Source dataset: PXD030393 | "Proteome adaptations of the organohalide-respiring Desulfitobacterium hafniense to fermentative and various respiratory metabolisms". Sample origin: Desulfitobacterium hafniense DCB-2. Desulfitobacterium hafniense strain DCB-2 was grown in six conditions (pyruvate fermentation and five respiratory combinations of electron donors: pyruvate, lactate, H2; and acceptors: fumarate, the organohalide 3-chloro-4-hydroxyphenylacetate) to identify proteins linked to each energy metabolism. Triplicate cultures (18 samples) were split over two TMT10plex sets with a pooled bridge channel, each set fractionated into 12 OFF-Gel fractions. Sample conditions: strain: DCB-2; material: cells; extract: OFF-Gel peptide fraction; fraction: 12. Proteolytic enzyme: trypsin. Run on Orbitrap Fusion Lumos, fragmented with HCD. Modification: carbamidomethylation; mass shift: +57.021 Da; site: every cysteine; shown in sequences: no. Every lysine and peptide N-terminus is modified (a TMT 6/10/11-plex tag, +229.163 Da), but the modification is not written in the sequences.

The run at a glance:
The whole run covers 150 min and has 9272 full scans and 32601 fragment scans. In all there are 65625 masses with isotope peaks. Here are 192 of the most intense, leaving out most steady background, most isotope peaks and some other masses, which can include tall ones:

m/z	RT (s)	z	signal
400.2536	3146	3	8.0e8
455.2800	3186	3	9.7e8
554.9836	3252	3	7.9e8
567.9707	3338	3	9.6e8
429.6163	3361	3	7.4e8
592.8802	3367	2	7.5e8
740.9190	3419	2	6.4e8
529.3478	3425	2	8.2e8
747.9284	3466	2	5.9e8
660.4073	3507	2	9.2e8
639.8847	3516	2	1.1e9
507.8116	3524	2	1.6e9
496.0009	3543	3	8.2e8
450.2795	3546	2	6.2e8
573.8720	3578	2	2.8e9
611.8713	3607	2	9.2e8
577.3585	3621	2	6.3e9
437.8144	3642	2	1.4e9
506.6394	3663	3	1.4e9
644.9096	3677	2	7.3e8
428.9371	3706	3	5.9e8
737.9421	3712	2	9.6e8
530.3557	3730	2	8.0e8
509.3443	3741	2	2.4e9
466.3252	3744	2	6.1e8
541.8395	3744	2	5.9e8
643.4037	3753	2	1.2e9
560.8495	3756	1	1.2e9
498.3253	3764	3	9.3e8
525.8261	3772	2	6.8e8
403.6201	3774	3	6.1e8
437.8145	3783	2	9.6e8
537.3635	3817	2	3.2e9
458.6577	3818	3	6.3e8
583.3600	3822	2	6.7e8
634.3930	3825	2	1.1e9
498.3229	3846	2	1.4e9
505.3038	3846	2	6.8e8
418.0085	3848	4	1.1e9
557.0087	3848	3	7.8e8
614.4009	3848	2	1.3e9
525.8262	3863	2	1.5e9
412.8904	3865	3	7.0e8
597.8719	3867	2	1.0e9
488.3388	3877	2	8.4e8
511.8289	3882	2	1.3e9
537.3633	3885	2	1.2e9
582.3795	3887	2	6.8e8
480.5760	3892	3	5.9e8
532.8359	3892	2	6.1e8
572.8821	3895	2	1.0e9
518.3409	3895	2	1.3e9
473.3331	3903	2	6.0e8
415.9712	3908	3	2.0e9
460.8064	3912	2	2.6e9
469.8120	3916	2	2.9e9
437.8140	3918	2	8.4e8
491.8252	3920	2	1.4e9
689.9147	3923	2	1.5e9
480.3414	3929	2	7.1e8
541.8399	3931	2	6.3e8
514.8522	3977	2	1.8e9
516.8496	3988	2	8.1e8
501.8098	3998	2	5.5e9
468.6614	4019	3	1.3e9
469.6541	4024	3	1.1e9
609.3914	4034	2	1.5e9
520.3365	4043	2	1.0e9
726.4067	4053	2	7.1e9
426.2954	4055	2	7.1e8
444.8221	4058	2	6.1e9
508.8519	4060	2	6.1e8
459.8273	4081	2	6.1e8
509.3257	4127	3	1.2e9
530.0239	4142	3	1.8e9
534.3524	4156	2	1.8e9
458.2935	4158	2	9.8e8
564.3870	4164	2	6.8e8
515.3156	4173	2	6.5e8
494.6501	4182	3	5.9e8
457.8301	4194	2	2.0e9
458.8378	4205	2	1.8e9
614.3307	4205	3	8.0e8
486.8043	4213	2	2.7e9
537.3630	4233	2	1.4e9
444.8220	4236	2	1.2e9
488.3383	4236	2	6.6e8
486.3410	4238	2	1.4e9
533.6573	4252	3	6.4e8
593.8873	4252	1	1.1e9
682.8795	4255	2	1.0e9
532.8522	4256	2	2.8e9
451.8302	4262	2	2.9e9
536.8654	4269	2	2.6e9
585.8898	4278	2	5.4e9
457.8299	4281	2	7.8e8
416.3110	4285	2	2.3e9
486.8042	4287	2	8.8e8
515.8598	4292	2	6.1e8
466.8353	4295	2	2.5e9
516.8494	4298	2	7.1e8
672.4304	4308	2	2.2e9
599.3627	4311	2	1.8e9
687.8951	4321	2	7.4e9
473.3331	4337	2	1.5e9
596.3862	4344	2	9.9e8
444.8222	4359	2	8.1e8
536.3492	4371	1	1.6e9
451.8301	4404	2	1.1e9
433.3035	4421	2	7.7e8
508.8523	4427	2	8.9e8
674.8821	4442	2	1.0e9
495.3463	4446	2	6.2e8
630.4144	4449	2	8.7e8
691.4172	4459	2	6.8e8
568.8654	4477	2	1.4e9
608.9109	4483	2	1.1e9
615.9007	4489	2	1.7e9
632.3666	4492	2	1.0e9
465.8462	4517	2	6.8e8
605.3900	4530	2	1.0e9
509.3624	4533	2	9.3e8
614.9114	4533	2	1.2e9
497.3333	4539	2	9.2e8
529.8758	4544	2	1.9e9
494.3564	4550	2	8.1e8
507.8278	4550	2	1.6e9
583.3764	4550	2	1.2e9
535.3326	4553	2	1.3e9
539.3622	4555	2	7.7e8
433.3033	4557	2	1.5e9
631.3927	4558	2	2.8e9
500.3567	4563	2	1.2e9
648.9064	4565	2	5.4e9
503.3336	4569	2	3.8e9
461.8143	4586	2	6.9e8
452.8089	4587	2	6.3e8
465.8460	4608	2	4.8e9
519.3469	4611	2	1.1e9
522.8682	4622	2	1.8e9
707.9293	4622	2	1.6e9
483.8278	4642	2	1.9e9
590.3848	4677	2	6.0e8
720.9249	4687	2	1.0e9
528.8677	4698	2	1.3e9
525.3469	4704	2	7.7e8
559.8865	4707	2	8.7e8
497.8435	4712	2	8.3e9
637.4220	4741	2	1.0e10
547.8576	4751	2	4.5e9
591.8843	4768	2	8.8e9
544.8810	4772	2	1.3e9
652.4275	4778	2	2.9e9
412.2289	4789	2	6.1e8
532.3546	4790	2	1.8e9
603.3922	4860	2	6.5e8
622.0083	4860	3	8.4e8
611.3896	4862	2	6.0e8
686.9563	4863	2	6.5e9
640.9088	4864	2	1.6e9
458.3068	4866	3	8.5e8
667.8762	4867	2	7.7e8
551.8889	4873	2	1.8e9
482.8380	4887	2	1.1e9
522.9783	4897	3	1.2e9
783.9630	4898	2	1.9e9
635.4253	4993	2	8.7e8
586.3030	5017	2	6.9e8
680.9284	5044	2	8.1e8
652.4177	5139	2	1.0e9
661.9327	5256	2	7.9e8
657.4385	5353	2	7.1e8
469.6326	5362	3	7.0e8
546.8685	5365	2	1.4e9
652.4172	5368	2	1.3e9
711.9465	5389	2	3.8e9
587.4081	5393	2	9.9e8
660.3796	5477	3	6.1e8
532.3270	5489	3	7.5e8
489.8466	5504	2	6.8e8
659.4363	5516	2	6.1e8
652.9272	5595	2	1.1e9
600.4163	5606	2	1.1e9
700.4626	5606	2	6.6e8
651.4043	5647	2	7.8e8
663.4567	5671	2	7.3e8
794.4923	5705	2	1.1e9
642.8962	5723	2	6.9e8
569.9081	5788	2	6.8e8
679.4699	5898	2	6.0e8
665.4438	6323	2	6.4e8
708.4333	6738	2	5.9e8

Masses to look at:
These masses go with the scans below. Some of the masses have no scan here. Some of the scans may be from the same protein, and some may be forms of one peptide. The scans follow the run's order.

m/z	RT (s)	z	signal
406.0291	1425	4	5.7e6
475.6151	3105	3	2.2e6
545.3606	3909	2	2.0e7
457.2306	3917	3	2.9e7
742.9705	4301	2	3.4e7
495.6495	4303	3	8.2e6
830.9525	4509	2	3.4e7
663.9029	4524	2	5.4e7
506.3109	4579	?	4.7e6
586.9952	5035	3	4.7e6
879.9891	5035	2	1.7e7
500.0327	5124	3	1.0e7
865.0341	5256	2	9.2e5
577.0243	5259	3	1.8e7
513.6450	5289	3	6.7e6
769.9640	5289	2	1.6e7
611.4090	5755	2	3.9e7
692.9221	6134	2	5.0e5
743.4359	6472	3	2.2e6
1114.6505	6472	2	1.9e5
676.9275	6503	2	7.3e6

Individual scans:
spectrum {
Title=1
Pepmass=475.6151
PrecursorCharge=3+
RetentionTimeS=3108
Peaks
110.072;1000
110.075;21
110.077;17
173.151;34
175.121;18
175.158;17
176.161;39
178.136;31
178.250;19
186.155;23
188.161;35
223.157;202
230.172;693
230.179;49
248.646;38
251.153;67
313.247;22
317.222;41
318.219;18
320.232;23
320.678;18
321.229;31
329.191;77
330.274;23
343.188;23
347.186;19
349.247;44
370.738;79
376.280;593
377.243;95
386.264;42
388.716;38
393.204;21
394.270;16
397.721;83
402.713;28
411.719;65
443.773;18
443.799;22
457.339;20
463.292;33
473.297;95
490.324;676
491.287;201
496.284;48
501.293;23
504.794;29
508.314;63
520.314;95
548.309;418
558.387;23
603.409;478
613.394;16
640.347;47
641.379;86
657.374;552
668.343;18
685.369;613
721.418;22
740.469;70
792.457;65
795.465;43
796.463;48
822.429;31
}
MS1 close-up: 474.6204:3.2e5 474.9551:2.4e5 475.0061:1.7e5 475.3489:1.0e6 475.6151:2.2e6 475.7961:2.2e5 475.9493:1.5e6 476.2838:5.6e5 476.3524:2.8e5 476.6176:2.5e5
Plausible peptides:
#1 FNGHHINK (near certain)
Protein: Oligopeptide/dipeptide ABC transporter, ATPase subunit (Dhaf_3018, B8FZY0)
Peak assignments:
110.072 → immonium H
230.172 → whole tag
490.324 → y2
685.369 → b4
376.280 → y1
657.374 → a4
603.409 → y3
548.309 → b3
223.157 → int. HI-CO
491.287 → b2
520.314 → a3
473.297 → y2-NH3
377.243 → b1
370.738 → y4++
740.469 → y4
251.153 → int. HI
411.719 → b5++
349.247 → a1
463.292 → a2
822.429 → b5
402.713 → b5-H2O++
343.188 → b4++
668.343 → b4-NH3

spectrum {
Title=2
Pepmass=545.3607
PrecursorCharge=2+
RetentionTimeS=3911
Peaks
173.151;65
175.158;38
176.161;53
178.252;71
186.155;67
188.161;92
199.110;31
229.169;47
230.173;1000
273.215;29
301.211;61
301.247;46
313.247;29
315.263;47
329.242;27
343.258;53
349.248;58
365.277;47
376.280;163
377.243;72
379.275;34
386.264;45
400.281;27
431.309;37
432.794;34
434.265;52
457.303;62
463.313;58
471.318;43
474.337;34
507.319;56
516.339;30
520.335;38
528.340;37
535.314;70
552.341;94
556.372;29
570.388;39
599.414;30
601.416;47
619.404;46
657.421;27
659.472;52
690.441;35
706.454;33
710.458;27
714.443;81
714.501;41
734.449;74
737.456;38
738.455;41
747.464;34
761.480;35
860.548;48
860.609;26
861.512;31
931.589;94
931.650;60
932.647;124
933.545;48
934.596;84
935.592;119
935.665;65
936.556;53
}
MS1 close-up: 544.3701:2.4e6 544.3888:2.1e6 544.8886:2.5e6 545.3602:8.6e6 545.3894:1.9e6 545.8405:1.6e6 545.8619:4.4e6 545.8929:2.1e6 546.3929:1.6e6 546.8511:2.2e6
Plausible peptides:
#1 AVGLSGK (very likely)
Protein: Acetylglutamate kinase (argB, B8FWU9)
Peak assignments:
230.173 → whole tag
376.280 → y1
714.443 → b6
457.303 → b3
301.211 → b1
570.388 → b4
520.335 → y3
690.441 → y5
273.215 → a1
657.421 → b5
400.281 → b2

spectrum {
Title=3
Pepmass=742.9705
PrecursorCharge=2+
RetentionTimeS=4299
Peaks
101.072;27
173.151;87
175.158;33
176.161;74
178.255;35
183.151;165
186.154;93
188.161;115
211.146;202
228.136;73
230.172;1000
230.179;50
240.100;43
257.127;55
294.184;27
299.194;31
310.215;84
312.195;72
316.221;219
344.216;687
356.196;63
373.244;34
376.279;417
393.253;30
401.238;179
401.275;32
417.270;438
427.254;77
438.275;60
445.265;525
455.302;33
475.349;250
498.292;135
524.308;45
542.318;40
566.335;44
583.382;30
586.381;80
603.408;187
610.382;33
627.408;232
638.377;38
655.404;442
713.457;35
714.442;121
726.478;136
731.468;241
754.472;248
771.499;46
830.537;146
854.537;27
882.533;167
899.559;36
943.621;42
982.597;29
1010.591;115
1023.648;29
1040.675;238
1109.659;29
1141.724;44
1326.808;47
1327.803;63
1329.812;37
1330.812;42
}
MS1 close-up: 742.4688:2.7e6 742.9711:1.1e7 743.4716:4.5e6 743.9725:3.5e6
Plausible peptides:
#1 NTPLVQQVK (near certain)
Protein: GerMN domain-containing protein (Dhaf_0896, B8FY72)
Peak assignments:
230.172 → whole tag
344.216 → b1
445.265 → b2
655.404 → b4
417.270 → a2
376.279 → y1
475.349 → y2
754.472 → b5
731.468 → y4
1040.675 → y7
627.408 → a4
316.221 → a1
211.146 → int. PL
603.408 → y3
882.533 → b6
183.151 → int. PL-CO
830.537 → y5
726.478 → a5
714.442 → y4-NH3
1010.591 → b7
310.215 → int. PLV
586.381 → y3-NH3
427.254 → b2-H2O
228.136 → int. VQ
312.195 → int. TPL
356.196 → int. VQQ
438.275 → int. PLVQ
257.127 → int. QQ
524.308 → b3-H2O
566.335 → int. PLVQQ
1141.724 → y8
943.621 → y6
542.318 → b3
638.377 → b4-NH3
713.457 → y4-H2O
1023.648 → y7-NH3
1109.659 → b8
982.597 → a7
854.537 → a6
294.184 → int. TPL-H2O
101.072 → immonium Q

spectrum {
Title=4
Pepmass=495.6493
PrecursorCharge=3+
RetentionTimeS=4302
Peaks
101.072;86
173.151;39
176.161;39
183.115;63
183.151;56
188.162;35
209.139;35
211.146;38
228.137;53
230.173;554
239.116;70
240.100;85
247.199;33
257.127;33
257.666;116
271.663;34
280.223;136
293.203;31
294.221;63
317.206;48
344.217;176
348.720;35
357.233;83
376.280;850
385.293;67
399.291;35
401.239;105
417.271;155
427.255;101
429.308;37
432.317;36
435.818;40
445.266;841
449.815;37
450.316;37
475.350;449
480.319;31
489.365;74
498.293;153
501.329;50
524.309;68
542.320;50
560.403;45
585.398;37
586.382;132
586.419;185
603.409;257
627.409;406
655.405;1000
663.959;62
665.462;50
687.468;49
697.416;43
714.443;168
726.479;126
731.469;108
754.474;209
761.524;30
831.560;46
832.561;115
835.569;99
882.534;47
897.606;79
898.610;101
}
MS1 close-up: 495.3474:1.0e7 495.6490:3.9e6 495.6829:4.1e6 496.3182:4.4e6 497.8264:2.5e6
Same neutral mass as scan 3, in a different charge state and at about the same time. The peaks in common include that scan's b3, b4, b5, b6, y1, y2, y3 and y4.
Plausible peptides:
#1 NTPLVQQVK (near certain)
Protein: GerMN domain-containing protein (Dhaf_0896, B8FY72)
Peak assignments:
655.405 → b4
376.280 → y1
445.266 → b2
230.173 → whole tag
475.350 → y2
627.409 → a4
603.409 → y3
754.474 → b5
344.217 → b1
714.443 → y4-NH3
417.271 → a2
586.382 → y3-NH3
726.479 → a5
731.469 → y4
427.255 → b2-H2O
101.072 → immonium Q
524.309 → b3-H2O
183.151 → int. PL-CO
228.137 → int. VQ
542.320 → b3
882.534 → b6
211.146 → int. PL
585.398 → y3-H2O
257.127 → int. QQ

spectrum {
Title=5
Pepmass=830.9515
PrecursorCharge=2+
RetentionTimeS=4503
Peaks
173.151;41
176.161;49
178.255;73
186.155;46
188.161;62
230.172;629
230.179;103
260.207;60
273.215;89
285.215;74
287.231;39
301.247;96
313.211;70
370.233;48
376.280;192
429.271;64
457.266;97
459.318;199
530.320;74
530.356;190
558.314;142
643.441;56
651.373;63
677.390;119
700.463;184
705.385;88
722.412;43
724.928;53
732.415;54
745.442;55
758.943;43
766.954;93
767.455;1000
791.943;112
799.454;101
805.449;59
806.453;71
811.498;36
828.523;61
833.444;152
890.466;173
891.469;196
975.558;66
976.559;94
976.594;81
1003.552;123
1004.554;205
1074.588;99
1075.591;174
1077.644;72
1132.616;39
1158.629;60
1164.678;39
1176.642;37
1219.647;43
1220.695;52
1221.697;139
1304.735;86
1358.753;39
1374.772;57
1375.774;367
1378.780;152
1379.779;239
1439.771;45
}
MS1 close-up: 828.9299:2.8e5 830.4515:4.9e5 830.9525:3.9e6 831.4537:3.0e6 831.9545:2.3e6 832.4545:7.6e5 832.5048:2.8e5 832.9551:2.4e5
Plausible peptides:
#1 M[Oxidation]GSTFQGLAM[Oxidation]K (toss-up)
Protein: Glycolate oxidase iron-sulfur subunit (Dhaf_4517, B8FWM0), if the peptide is right
Peak assignments:
230.172 → whole tag
376.280 → y1

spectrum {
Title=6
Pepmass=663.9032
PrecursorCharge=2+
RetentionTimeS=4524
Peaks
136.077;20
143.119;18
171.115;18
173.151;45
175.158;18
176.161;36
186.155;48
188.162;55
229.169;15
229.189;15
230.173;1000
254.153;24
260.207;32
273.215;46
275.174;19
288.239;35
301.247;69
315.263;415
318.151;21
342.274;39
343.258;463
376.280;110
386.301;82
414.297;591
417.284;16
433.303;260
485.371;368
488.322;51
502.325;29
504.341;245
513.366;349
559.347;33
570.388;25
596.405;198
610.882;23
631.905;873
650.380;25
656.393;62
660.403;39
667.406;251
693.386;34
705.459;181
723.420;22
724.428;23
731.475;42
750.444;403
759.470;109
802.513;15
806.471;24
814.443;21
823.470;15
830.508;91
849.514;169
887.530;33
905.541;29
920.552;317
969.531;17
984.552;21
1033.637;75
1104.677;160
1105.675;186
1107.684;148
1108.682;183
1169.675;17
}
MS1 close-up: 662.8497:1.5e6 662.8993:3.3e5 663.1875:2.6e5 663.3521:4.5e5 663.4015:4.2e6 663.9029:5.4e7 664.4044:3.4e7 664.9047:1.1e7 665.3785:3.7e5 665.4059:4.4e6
Plausible peptides:
#1 IAVM[Oxidation]YAGK (near certain)
Protein: Oligopeptide/dipeptide ABC transporter, ATPase subunit (Dhaf_3018, B8FZY0)
Peak assignments:
230.173 → whole tag
631.905 → precursor-CH4SO++
414.297 → b2
343.258 → b1
315.263 → a1
750.444 → y5-CH4SO
485.371 → a3
513.366 → b3
920.552 → y7-CH4SO
433.303 → y2
667.406 → y4
504.341 → y3
596.405 → b4-CH4SO
849.514 → y6-CH4SO
376.280 → y1
759.470 → b5-CH4SO
830.508 → b6-CH4SO
386.301 → a2
660.403 → b4
887.530 → b7-CH4SO
650.380 → y4-NH3
318.151 → int. AVM[Oxidation]
984.552 → y7
814.443 → y5
136.077 → immonium Y
823.470 → b5

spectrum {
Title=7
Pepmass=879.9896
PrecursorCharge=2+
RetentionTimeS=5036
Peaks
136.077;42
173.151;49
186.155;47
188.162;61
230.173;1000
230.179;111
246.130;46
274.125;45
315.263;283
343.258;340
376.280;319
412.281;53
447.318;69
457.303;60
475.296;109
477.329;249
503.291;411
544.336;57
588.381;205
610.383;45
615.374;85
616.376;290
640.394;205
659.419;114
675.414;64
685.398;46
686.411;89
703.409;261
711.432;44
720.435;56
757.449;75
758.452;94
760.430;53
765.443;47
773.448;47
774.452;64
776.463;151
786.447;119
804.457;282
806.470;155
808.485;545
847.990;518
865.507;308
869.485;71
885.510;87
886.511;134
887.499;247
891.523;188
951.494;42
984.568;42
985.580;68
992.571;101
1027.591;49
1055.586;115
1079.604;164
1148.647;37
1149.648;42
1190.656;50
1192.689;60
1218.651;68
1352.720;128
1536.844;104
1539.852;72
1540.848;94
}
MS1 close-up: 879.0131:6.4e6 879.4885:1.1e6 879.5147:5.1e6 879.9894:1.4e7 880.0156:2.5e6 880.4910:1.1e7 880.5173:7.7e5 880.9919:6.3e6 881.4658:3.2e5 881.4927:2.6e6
Plausible peptides:
#1 ICLSTM[Oxidation]PAYTK (near certain)
Protein: Oligopeptide/dipeptide ABC transporter, ATPase subunit (Dhaf_3018, B8FZY0)
Peak assignments:
230.173 → whole tag
808.485 → y5
847.990 → precursor-CH4SO++
503.291 → b2
343.258 → b1
376.280 → y1
616.376 → b3
315.263 → a1
804.457 → b5
703.409 → b4
477.329 → y2
887.499 → b6-CH4SO
640.394 → y3
588.381 → a3
891.523 → y6-CH4SO
1079.604 → y8-CH4SO
776.463 → a5
1352.720 → y10-CH4SO
786.447 → b5-H2O
1055.586 → b8-CH4SO
475.296 → a2
992.571 → y7-CH4SO
1218.651 → b9-CH4SO
675.414 → a4
1192.689 → y9-CH4SO
685.398 → b4-H2O
246.130 → int. CL-CO
274.125 → int. CL
711.432 → y4
136.077 → immonium Y
951.494 → b6

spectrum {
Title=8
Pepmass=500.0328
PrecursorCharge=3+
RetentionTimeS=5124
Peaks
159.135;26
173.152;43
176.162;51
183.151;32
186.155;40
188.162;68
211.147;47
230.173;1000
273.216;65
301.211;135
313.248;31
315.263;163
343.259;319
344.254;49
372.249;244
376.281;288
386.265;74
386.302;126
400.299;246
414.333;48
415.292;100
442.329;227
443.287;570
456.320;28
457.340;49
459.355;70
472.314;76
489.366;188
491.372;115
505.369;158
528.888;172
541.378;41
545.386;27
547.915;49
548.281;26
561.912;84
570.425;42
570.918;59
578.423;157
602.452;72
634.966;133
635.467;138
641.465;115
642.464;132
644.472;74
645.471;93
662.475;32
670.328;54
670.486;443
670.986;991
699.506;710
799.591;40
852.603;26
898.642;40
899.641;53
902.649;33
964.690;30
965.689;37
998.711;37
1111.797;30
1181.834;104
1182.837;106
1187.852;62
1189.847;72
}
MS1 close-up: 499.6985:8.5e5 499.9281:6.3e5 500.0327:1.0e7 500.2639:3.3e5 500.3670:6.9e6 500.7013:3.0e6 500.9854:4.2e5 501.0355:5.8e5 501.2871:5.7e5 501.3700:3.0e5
Plausible peptides:
#1 LVKPLIK (near certain)
Protein: Alkaline shock response membrane anchor protein AmaP (Dhaf_3505, B8FQ62)
Peak assignments:
230.173 → whole tag
699.506 → y4
343.259 → b1
376.281 → y1
400.299 → b3++
442.329 → b2
489.366 → y2
528.888 → y5++
315.263 → a1
505.369 → b5++
578.423 → y6++
561.912 → b6++
602.452 → y3
414.333 → a2
799.591 → b3

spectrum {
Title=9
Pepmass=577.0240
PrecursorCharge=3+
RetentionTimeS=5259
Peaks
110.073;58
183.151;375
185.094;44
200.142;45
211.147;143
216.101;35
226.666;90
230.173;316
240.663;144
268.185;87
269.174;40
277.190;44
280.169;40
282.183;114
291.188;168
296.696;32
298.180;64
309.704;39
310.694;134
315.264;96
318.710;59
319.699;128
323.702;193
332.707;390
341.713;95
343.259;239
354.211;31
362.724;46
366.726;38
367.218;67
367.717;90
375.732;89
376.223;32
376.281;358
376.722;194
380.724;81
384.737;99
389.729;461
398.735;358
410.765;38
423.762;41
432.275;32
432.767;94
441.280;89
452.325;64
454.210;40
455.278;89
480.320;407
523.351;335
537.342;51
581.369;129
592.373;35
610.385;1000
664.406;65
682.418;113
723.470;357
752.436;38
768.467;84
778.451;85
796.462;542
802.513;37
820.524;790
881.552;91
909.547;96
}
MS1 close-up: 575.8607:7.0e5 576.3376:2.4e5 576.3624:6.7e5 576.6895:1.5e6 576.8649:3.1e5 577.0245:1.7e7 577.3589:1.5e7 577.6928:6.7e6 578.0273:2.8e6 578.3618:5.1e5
Plausible peptides:
#1 IHTTNIPLSFK (near certain)
Protein: GerMN domain-containing protein (Dhaf_0896, B8FY72)
Peak assignments:
610.385 → y3
820.524 → y5
796.462 → b5
389.729 → b5-H2O++
480.320 → b2
332.707 → b4-H2O++
183.151 → int. IP-CO
398.735 → b5++
376.281 → y1
723.470 → y4
523.351 → y2
230.173 → whole tag
343.259 → b1
291.188 → b3++
240.663 → b2++
211.147 → int. IP
581.369 → b3
282.183 → b3-H2O++
682.418 → b4
909.547 → b6
315.264 → a1
341.713 → b4++
881.552 → a6
455.278 → b6++
778.451 → b5-H2O
768.467 → a5
664.406 → b4-H2O
298.180 → int. PLS
452.325 → a2
110.073 → immonium H
280.169 → int. PLS-H2O
454.210 → int. HTTN
410.765 → y5++
802.513 → y5-H2O
216.101 → int. TN
592.373 → y3-H2O

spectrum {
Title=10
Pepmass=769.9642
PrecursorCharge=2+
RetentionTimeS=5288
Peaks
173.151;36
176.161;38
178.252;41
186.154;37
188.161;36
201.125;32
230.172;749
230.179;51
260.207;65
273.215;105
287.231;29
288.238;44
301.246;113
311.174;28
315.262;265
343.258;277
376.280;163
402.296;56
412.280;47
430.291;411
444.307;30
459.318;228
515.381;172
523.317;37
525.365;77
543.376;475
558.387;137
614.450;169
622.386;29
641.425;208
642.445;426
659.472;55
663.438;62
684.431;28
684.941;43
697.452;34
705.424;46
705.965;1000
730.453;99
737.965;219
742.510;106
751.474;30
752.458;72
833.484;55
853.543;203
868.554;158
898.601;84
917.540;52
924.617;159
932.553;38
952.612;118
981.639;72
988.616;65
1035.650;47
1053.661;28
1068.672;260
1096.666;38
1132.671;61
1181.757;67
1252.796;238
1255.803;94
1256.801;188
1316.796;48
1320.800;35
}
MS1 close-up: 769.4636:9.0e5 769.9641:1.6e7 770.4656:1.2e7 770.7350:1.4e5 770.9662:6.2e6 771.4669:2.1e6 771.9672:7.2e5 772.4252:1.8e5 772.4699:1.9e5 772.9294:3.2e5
Plausible peptides:
#1 ISLVQM[Oxidation]VM[Oxidation]K (near certain)
Protein: Glycolate oxidase iron-sulfur subunit (Dhaf_4517, B8FWM0)
Peak assignments:
230.172 → whole tag
543.376 → b3
642.445 → b4
430.291 → b2
343.258 → b1
315.262 → a1
459.318 → y2-CH4SO
737.965 → precursor-CH4SO++
853.543 → b6-CH4SO
515.381 → a3
614.450 → a4
376.280 → y1
558.387 → y3-CH4SO
952.612 → b7-CH4SO
525.365 → b3-H2O
1132.671 → y8-CH4SO
402.296 → a2
833.484 → y5-CH4SO
917.540 → b6
412.280 → b2-H2O
705.424 → y4-CH4SO
932.553 → y6-CH4SO
523.317 → y2
622.386 → y3

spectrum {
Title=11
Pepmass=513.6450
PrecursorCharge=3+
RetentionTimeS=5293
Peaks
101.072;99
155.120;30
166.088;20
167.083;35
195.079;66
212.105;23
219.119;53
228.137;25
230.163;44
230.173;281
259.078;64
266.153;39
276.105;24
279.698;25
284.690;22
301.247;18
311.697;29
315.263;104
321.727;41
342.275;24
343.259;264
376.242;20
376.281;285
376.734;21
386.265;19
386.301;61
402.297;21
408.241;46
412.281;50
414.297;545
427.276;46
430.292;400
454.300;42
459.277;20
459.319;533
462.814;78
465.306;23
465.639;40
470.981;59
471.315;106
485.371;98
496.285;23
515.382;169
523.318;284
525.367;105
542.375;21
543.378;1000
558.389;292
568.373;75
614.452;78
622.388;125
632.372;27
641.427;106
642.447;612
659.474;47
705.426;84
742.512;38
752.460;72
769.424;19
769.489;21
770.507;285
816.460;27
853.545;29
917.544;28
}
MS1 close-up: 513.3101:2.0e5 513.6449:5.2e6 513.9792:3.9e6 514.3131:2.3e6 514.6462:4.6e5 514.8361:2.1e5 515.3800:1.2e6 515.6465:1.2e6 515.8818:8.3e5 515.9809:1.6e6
Same neutral mass as scan 10, in a different charge state and at about the same time. Recurring here: scan 10's b1, b2, b3, b4, b6, y1, y2 and y3.
Plausible peptides:
#1 ISLVQM[Oxidation]VM[Oxidation]K (near certain)
Protein: Glycolate oxidase iron-sulfur subunit (Dhaf_4517, B8FWM0)
Peak assignments:
543.378 → b3
642.447 → b4
459.319 → y2-CH4SO
430.292 → b2
558.389 → y3-CH4SO
376.281 → y1
770.507 → b5
523.318 → y2
230.173 → whole tag
343.259 → b1
515.382 → a3
622.388 → y3
525.367 → b3-H2O
315.263 → a1
101.072 → immonium Q
705.426 → y4-CH4SO
614.452 → a4
412.281 → b2-H2O
742.512 → a5
853.545 → b6-CH4SO
311.697 → y3++
917.544 → b6
228.137 → int. VQ
279.698 → y3-CH4SO++
276.105 → int. QM[Oxidation]
402.297 → a2
769.424 → y4

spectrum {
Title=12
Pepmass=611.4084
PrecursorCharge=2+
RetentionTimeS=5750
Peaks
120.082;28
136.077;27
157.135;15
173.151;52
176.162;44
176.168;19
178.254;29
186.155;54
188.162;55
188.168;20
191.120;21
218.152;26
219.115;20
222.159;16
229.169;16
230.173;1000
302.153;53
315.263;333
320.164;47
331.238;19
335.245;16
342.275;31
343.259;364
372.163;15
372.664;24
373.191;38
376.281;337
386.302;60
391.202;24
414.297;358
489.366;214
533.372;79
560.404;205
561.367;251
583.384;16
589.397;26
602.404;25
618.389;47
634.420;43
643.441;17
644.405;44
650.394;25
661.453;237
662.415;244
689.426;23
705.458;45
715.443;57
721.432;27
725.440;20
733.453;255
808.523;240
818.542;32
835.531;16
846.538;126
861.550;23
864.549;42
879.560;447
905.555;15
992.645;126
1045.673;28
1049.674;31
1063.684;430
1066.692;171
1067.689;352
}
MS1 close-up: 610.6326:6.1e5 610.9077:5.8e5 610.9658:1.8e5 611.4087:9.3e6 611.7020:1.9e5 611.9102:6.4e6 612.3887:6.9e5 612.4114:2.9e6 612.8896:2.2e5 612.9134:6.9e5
Plausible peptides:
#1 IAFTALK (likely)
#2 LAFTALK (long shot)
The sequence fits with Ile and with Leu.
Protein: Glycolate oxidase iron-sulfur subunit (Dhaf_4517, B8FWM0)
Peak assignments for the first candidate:
230.173 → whole tag
879.560 → y6
343.259 → b1
414.297 → b2
376.281 → y1
315.263 → a1
733.453 → b5
561.367 → b3
662.415 → b4
808.523 → y5
661.453 → y4
489.366 → y2
560.404 → y3
846.538 → b6
533.372 → a3
386.302 → a2
715.443 → b5-H2O
302.153 → int. AFT-H2O
320.164 → int. AFT
705.458 → a5
644.405 → b4-H2O
634.420 → a4
818.542 → a6
120.082 → immonium F
602.404 → precursor-H2O++
391.202 → int. AFTA
861.550 → y6-H2O
191.120 → int. AF-CO
219.115 → int. AF
643.441 → y4-H2O

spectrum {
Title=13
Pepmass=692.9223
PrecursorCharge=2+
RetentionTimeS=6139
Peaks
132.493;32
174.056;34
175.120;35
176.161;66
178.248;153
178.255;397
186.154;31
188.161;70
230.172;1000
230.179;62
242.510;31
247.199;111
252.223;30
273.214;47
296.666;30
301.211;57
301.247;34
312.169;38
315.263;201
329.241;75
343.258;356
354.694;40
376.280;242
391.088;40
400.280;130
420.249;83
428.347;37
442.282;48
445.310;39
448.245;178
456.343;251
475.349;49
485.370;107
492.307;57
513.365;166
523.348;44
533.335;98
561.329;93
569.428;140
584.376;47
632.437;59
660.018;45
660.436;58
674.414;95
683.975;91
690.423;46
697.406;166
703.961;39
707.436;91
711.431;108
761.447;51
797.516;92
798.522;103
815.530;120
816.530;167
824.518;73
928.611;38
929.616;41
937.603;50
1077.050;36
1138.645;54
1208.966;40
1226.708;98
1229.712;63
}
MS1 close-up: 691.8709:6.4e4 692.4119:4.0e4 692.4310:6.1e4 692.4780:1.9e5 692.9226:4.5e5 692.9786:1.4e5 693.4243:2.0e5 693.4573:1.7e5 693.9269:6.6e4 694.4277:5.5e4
Plausible peptides:
#1 W[Dioxidation]IISTFK (very likely)
Protein: DUF4177 domain-containing protein (Dhaf_2089, B8FRY8)
Peak assignments:
230.172 → whole tag
376.280 → y1
448.245 → b1
711.431 → y4
533.335 → a2
674.414 → b3
561.329 → b2
420.249 → a1
824.518 → y5
761.447 → b4
937.603 → y6
523.348 → y2

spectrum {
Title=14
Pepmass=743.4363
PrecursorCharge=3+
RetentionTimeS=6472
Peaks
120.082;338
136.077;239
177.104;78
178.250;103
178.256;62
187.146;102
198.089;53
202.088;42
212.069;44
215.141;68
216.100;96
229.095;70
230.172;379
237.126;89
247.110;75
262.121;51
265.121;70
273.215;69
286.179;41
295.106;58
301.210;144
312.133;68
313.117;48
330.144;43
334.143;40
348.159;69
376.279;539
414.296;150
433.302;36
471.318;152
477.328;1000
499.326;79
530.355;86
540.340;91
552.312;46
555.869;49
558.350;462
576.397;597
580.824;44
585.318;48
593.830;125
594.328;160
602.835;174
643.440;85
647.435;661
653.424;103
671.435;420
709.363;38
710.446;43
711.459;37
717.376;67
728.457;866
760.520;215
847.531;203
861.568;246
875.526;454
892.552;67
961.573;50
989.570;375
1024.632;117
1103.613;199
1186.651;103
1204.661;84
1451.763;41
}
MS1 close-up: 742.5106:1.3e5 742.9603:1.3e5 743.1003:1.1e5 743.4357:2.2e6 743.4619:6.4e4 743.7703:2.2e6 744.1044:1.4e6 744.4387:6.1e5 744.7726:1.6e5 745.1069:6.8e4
Plausible peptides:
#1 ALGSLGFNNTYTLAVTK (near certain)
Protein: Substrate-binding region of ABC-type glycine betaine transport system (Dhaf_2802, B8FXA7)
Peak assignments:
477.328 → y2
728.457 → b6
647.435 → y4
576.397 → y3
376.279 → y1
558.350 → b4
875.526 → b7
671.435 → b5
230.172 → whole tag
989.570 → b8
120.082 → immonium F
861.568 → y6
136.077 → immonium Y
760.520 → y5
847.531 → a7
1103.613 → b9
471.318 → b3
414.296 → b2
301.210 → b1
1024.632 → y7
1186.651 → b10-H2O
653.424 → b5-H2O
187.146 → int. TL-CO
216.100 → int. NT
540.340 → b4-H2O
237.126 → int. TY-CO
530.355 → a4
643.440 → a5
1204.661 → b10
247.110 → int. TY-H2O
265.121 → int. TY
229.095 → int. NN
273.215 → a1
312.133 → int. NNT-H2O
215.141 → int. TL
198.089 → int. NT-H2O
262.121 → int. FN
961.573 → a8
330.144 → int. NNT
710.446 → b6-H2O
286.179 → int. TLA
1451.763 → b12-NH3

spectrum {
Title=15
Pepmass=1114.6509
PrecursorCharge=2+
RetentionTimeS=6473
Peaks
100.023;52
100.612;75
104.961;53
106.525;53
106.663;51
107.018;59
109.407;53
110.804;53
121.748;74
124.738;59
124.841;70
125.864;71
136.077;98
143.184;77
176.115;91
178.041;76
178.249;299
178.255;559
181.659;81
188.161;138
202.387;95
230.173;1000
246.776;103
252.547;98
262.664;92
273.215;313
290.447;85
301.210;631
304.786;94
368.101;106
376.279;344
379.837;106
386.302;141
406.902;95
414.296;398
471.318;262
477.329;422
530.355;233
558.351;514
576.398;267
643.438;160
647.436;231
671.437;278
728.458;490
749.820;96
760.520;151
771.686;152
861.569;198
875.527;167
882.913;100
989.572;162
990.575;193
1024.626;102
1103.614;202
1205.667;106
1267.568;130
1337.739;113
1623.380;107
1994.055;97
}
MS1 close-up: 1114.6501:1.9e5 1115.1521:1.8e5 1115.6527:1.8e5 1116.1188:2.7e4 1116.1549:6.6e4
Same neutral mass as scan 14, in a different charge state and at about the same time. Shared peaks include scan 14's b9, y1, y2, y3, y4, y5, y6 and y7.
Plausible peptides:
#1 ALGSLGFNNTYTLAVTK (near certain)
Protein: Substrate-binding region of ABC-type glycine betaine transport system (Dhaf_2802, B8FXA7)
Peak assignments:
230.173 → whole tag
301.210 → b1
558.351 → b4
728.458 → b6
477.329 → y2
414.296 → b2
376.279 → y1
273.215 → a1
671.437 → b5
576.398 → y3
471.318 → b3
530.355 → a4
647.436 → y4
1103.614 → b9
861.569 → y6
990.575 → b8 iso1
875.527 → b7
989.572 → b8
643.438 → a5
760.520 → y5
386.302 → a2
1024.626 → y7
136.077 → immonium Y

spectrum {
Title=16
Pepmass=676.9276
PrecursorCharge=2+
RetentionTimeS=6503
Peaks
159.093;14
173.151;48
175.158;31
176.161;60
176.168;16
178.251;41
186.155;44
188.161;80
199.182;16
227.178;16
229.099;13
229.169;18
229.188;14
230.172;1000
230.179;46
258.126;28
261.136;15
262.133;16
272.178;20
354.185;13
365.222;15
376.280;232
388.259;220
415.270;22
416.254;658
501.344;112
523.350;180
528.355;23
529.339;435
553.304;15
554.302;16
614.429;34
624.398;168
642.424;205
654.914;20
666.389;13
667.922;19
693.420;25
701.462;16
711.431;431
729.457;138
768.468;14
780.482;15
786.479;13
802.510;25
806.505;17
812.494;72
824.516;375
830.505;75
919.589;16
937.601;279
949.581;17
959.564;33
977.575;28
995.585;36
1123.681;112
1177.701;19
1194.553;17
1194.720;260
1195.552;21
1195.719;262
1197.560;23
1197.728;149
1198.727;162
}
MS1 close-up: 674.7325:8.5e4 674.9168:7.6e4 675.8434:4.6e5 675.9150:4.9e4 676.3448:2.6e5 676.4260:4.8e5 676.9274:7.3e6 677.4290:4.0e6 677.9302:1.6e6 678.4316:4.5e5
Against scan 13, this peptide measures about 31.99 Da lighter. Shared peaks include that scan's y1, y2, y4, y5 and y6. Moved by the same mass: that scan's b1 to 416.254, b2 to 529.339, b3 to 642.424, b4 to 729.457.
Plausible peptides:
#1 WIISTFK (near certain)
Protein: DUF4177 domain-containing protein (Dhaf_2089, B8FRY8)
Peak assignments:
230.172 → whole tag
416.254 → b1
529.339 → b2
711.431 → y4
824.516 → y5
937.601 → y6
376.280 → y1
388.259 → a1
642.424 → b3
523.350 → y2
624.398 → y3
729.457 → b4
501.344 → a2
830.505 → b5
812.494 → b5-H2O
614.429 → a3
959.564 → b6-H2O
977.575 → b6
802.510 → a5
693.420 → y4-H2O
667.922 → precursor-H2O++
949.581 → a6
806.505 → y5-H2O
701.462 → a4
919.589 → y6-H2O
199.182 → int. II-CO
227.178 → int. II
159.093 → immonium W

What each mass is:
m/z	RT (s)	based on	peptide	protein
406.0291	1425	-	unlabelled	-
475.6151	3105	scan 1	FNGHHINK	Oligopeptide/dipeptide ABC transporter, ATPase subunit (B8FZY0)
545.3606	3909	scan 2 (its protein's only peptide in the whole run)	AVGLSGK	argB (rests on one peptide)
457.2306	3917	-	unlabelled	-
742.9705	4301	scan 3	NTPLVQQVK	GerMN domain-containing protein (B8FY72)
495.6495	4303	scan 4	NTPLVQQVK	GerMN domain-containing protein (B8FY72)
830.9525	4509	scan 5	M[Oxidation]GSTFQGLAM[Oxidation]K (uncertain)	Glycolate oxidase iron-sulfur subunit (B8FWM0), if the peptide is right
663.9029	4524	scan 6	IAVM[Oxidation]YAGK	Oligopeptide/dipeptide ABC transporter, ATPase subunit (B8FZY0)
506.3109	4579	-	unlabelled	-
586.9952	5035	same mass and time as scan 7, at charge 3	ICLSTM[Oxidation]PAYTK	Oligopeptide/dipeptide ABC transporter, ATPase subunit (B8FZY0)
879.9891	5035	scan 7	ICLSTM[Oxidation]PAYTK	Oligopeptide/dipeptide ABC transporter, ATPase subunit (B8FZY0)
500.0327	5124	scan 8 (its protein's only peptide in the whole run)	LVKPLIK	Alkaline shock response membrane anchor protein AmaP (B8FQ62) (rests on one peptide)
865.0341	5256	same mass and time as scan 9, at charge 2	IHTTNIPLSFK	GerMN domain-containing protein (B8FY72)
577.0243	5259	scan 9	IHTTNIPLSFK	GerMN domain-containing protein (B8FY72)
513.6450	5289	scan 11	ISLVQM[Oxidation]VM[Oxidation]K	Glycolate oxidase iron-sulfur subunit (B8FWM0)
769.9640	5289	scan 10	ISLVQM[Oxidation]VM[Oxidation]K	Glycolate oxidase iron-sulfur subunit (B8FWM0)
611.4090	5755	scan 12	IAFTALK (I or L uncertain)	Glycolate oxidase iron-sulfur subunit (B8FWM0)
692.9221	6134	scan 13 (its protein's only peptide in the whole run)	W[Dioxidation]IISTFK	DUF4177 domain-containing protein (B8FRY8) (rests on one peptide)
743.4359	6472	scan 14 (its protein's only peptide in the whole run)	ALGSLGFNNTYTLAVTK	Substrate-binding region of ABC-type glycine betaine transport system (B8FXA7) (rests on one peptide)
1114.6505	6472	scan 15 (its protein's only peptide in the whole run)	ALGSLGFNNTYTLAVTK	Substrate-binding region of ABC-type glycine betaine transport system (B8FXA7) (rests on one peptide)
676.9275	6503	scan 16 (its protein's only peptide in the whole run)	WIISTFK	DUF4177 domain-containing protein (B8FRY8) (rests on one peptide)

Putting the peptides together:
- Scans 1, 6 and 7: 3 peptides of Oligopeptide/dipeptide ABC transporter, ATPase subunit (Dhaf_3018, B8FZY0). These scans cover residues 72-79, 226-233 and 299-309 of its 335 residues.
- Scans 3, 4 and 9: 2 peptides of GerMN domain-containing protein (Dhaf_0896, B8FY72). These scans cover residues 215-223 and 234-244 of its 356 residues.
- Scans 10, 11 and 12: 2 peptides of Glycolate oxidase iron-sulfur subunit (Dhaf_4517, B8FWM0). These scans cover residues 44-52 and 107-113 of its 434 residues. Scan 5 may belong here too.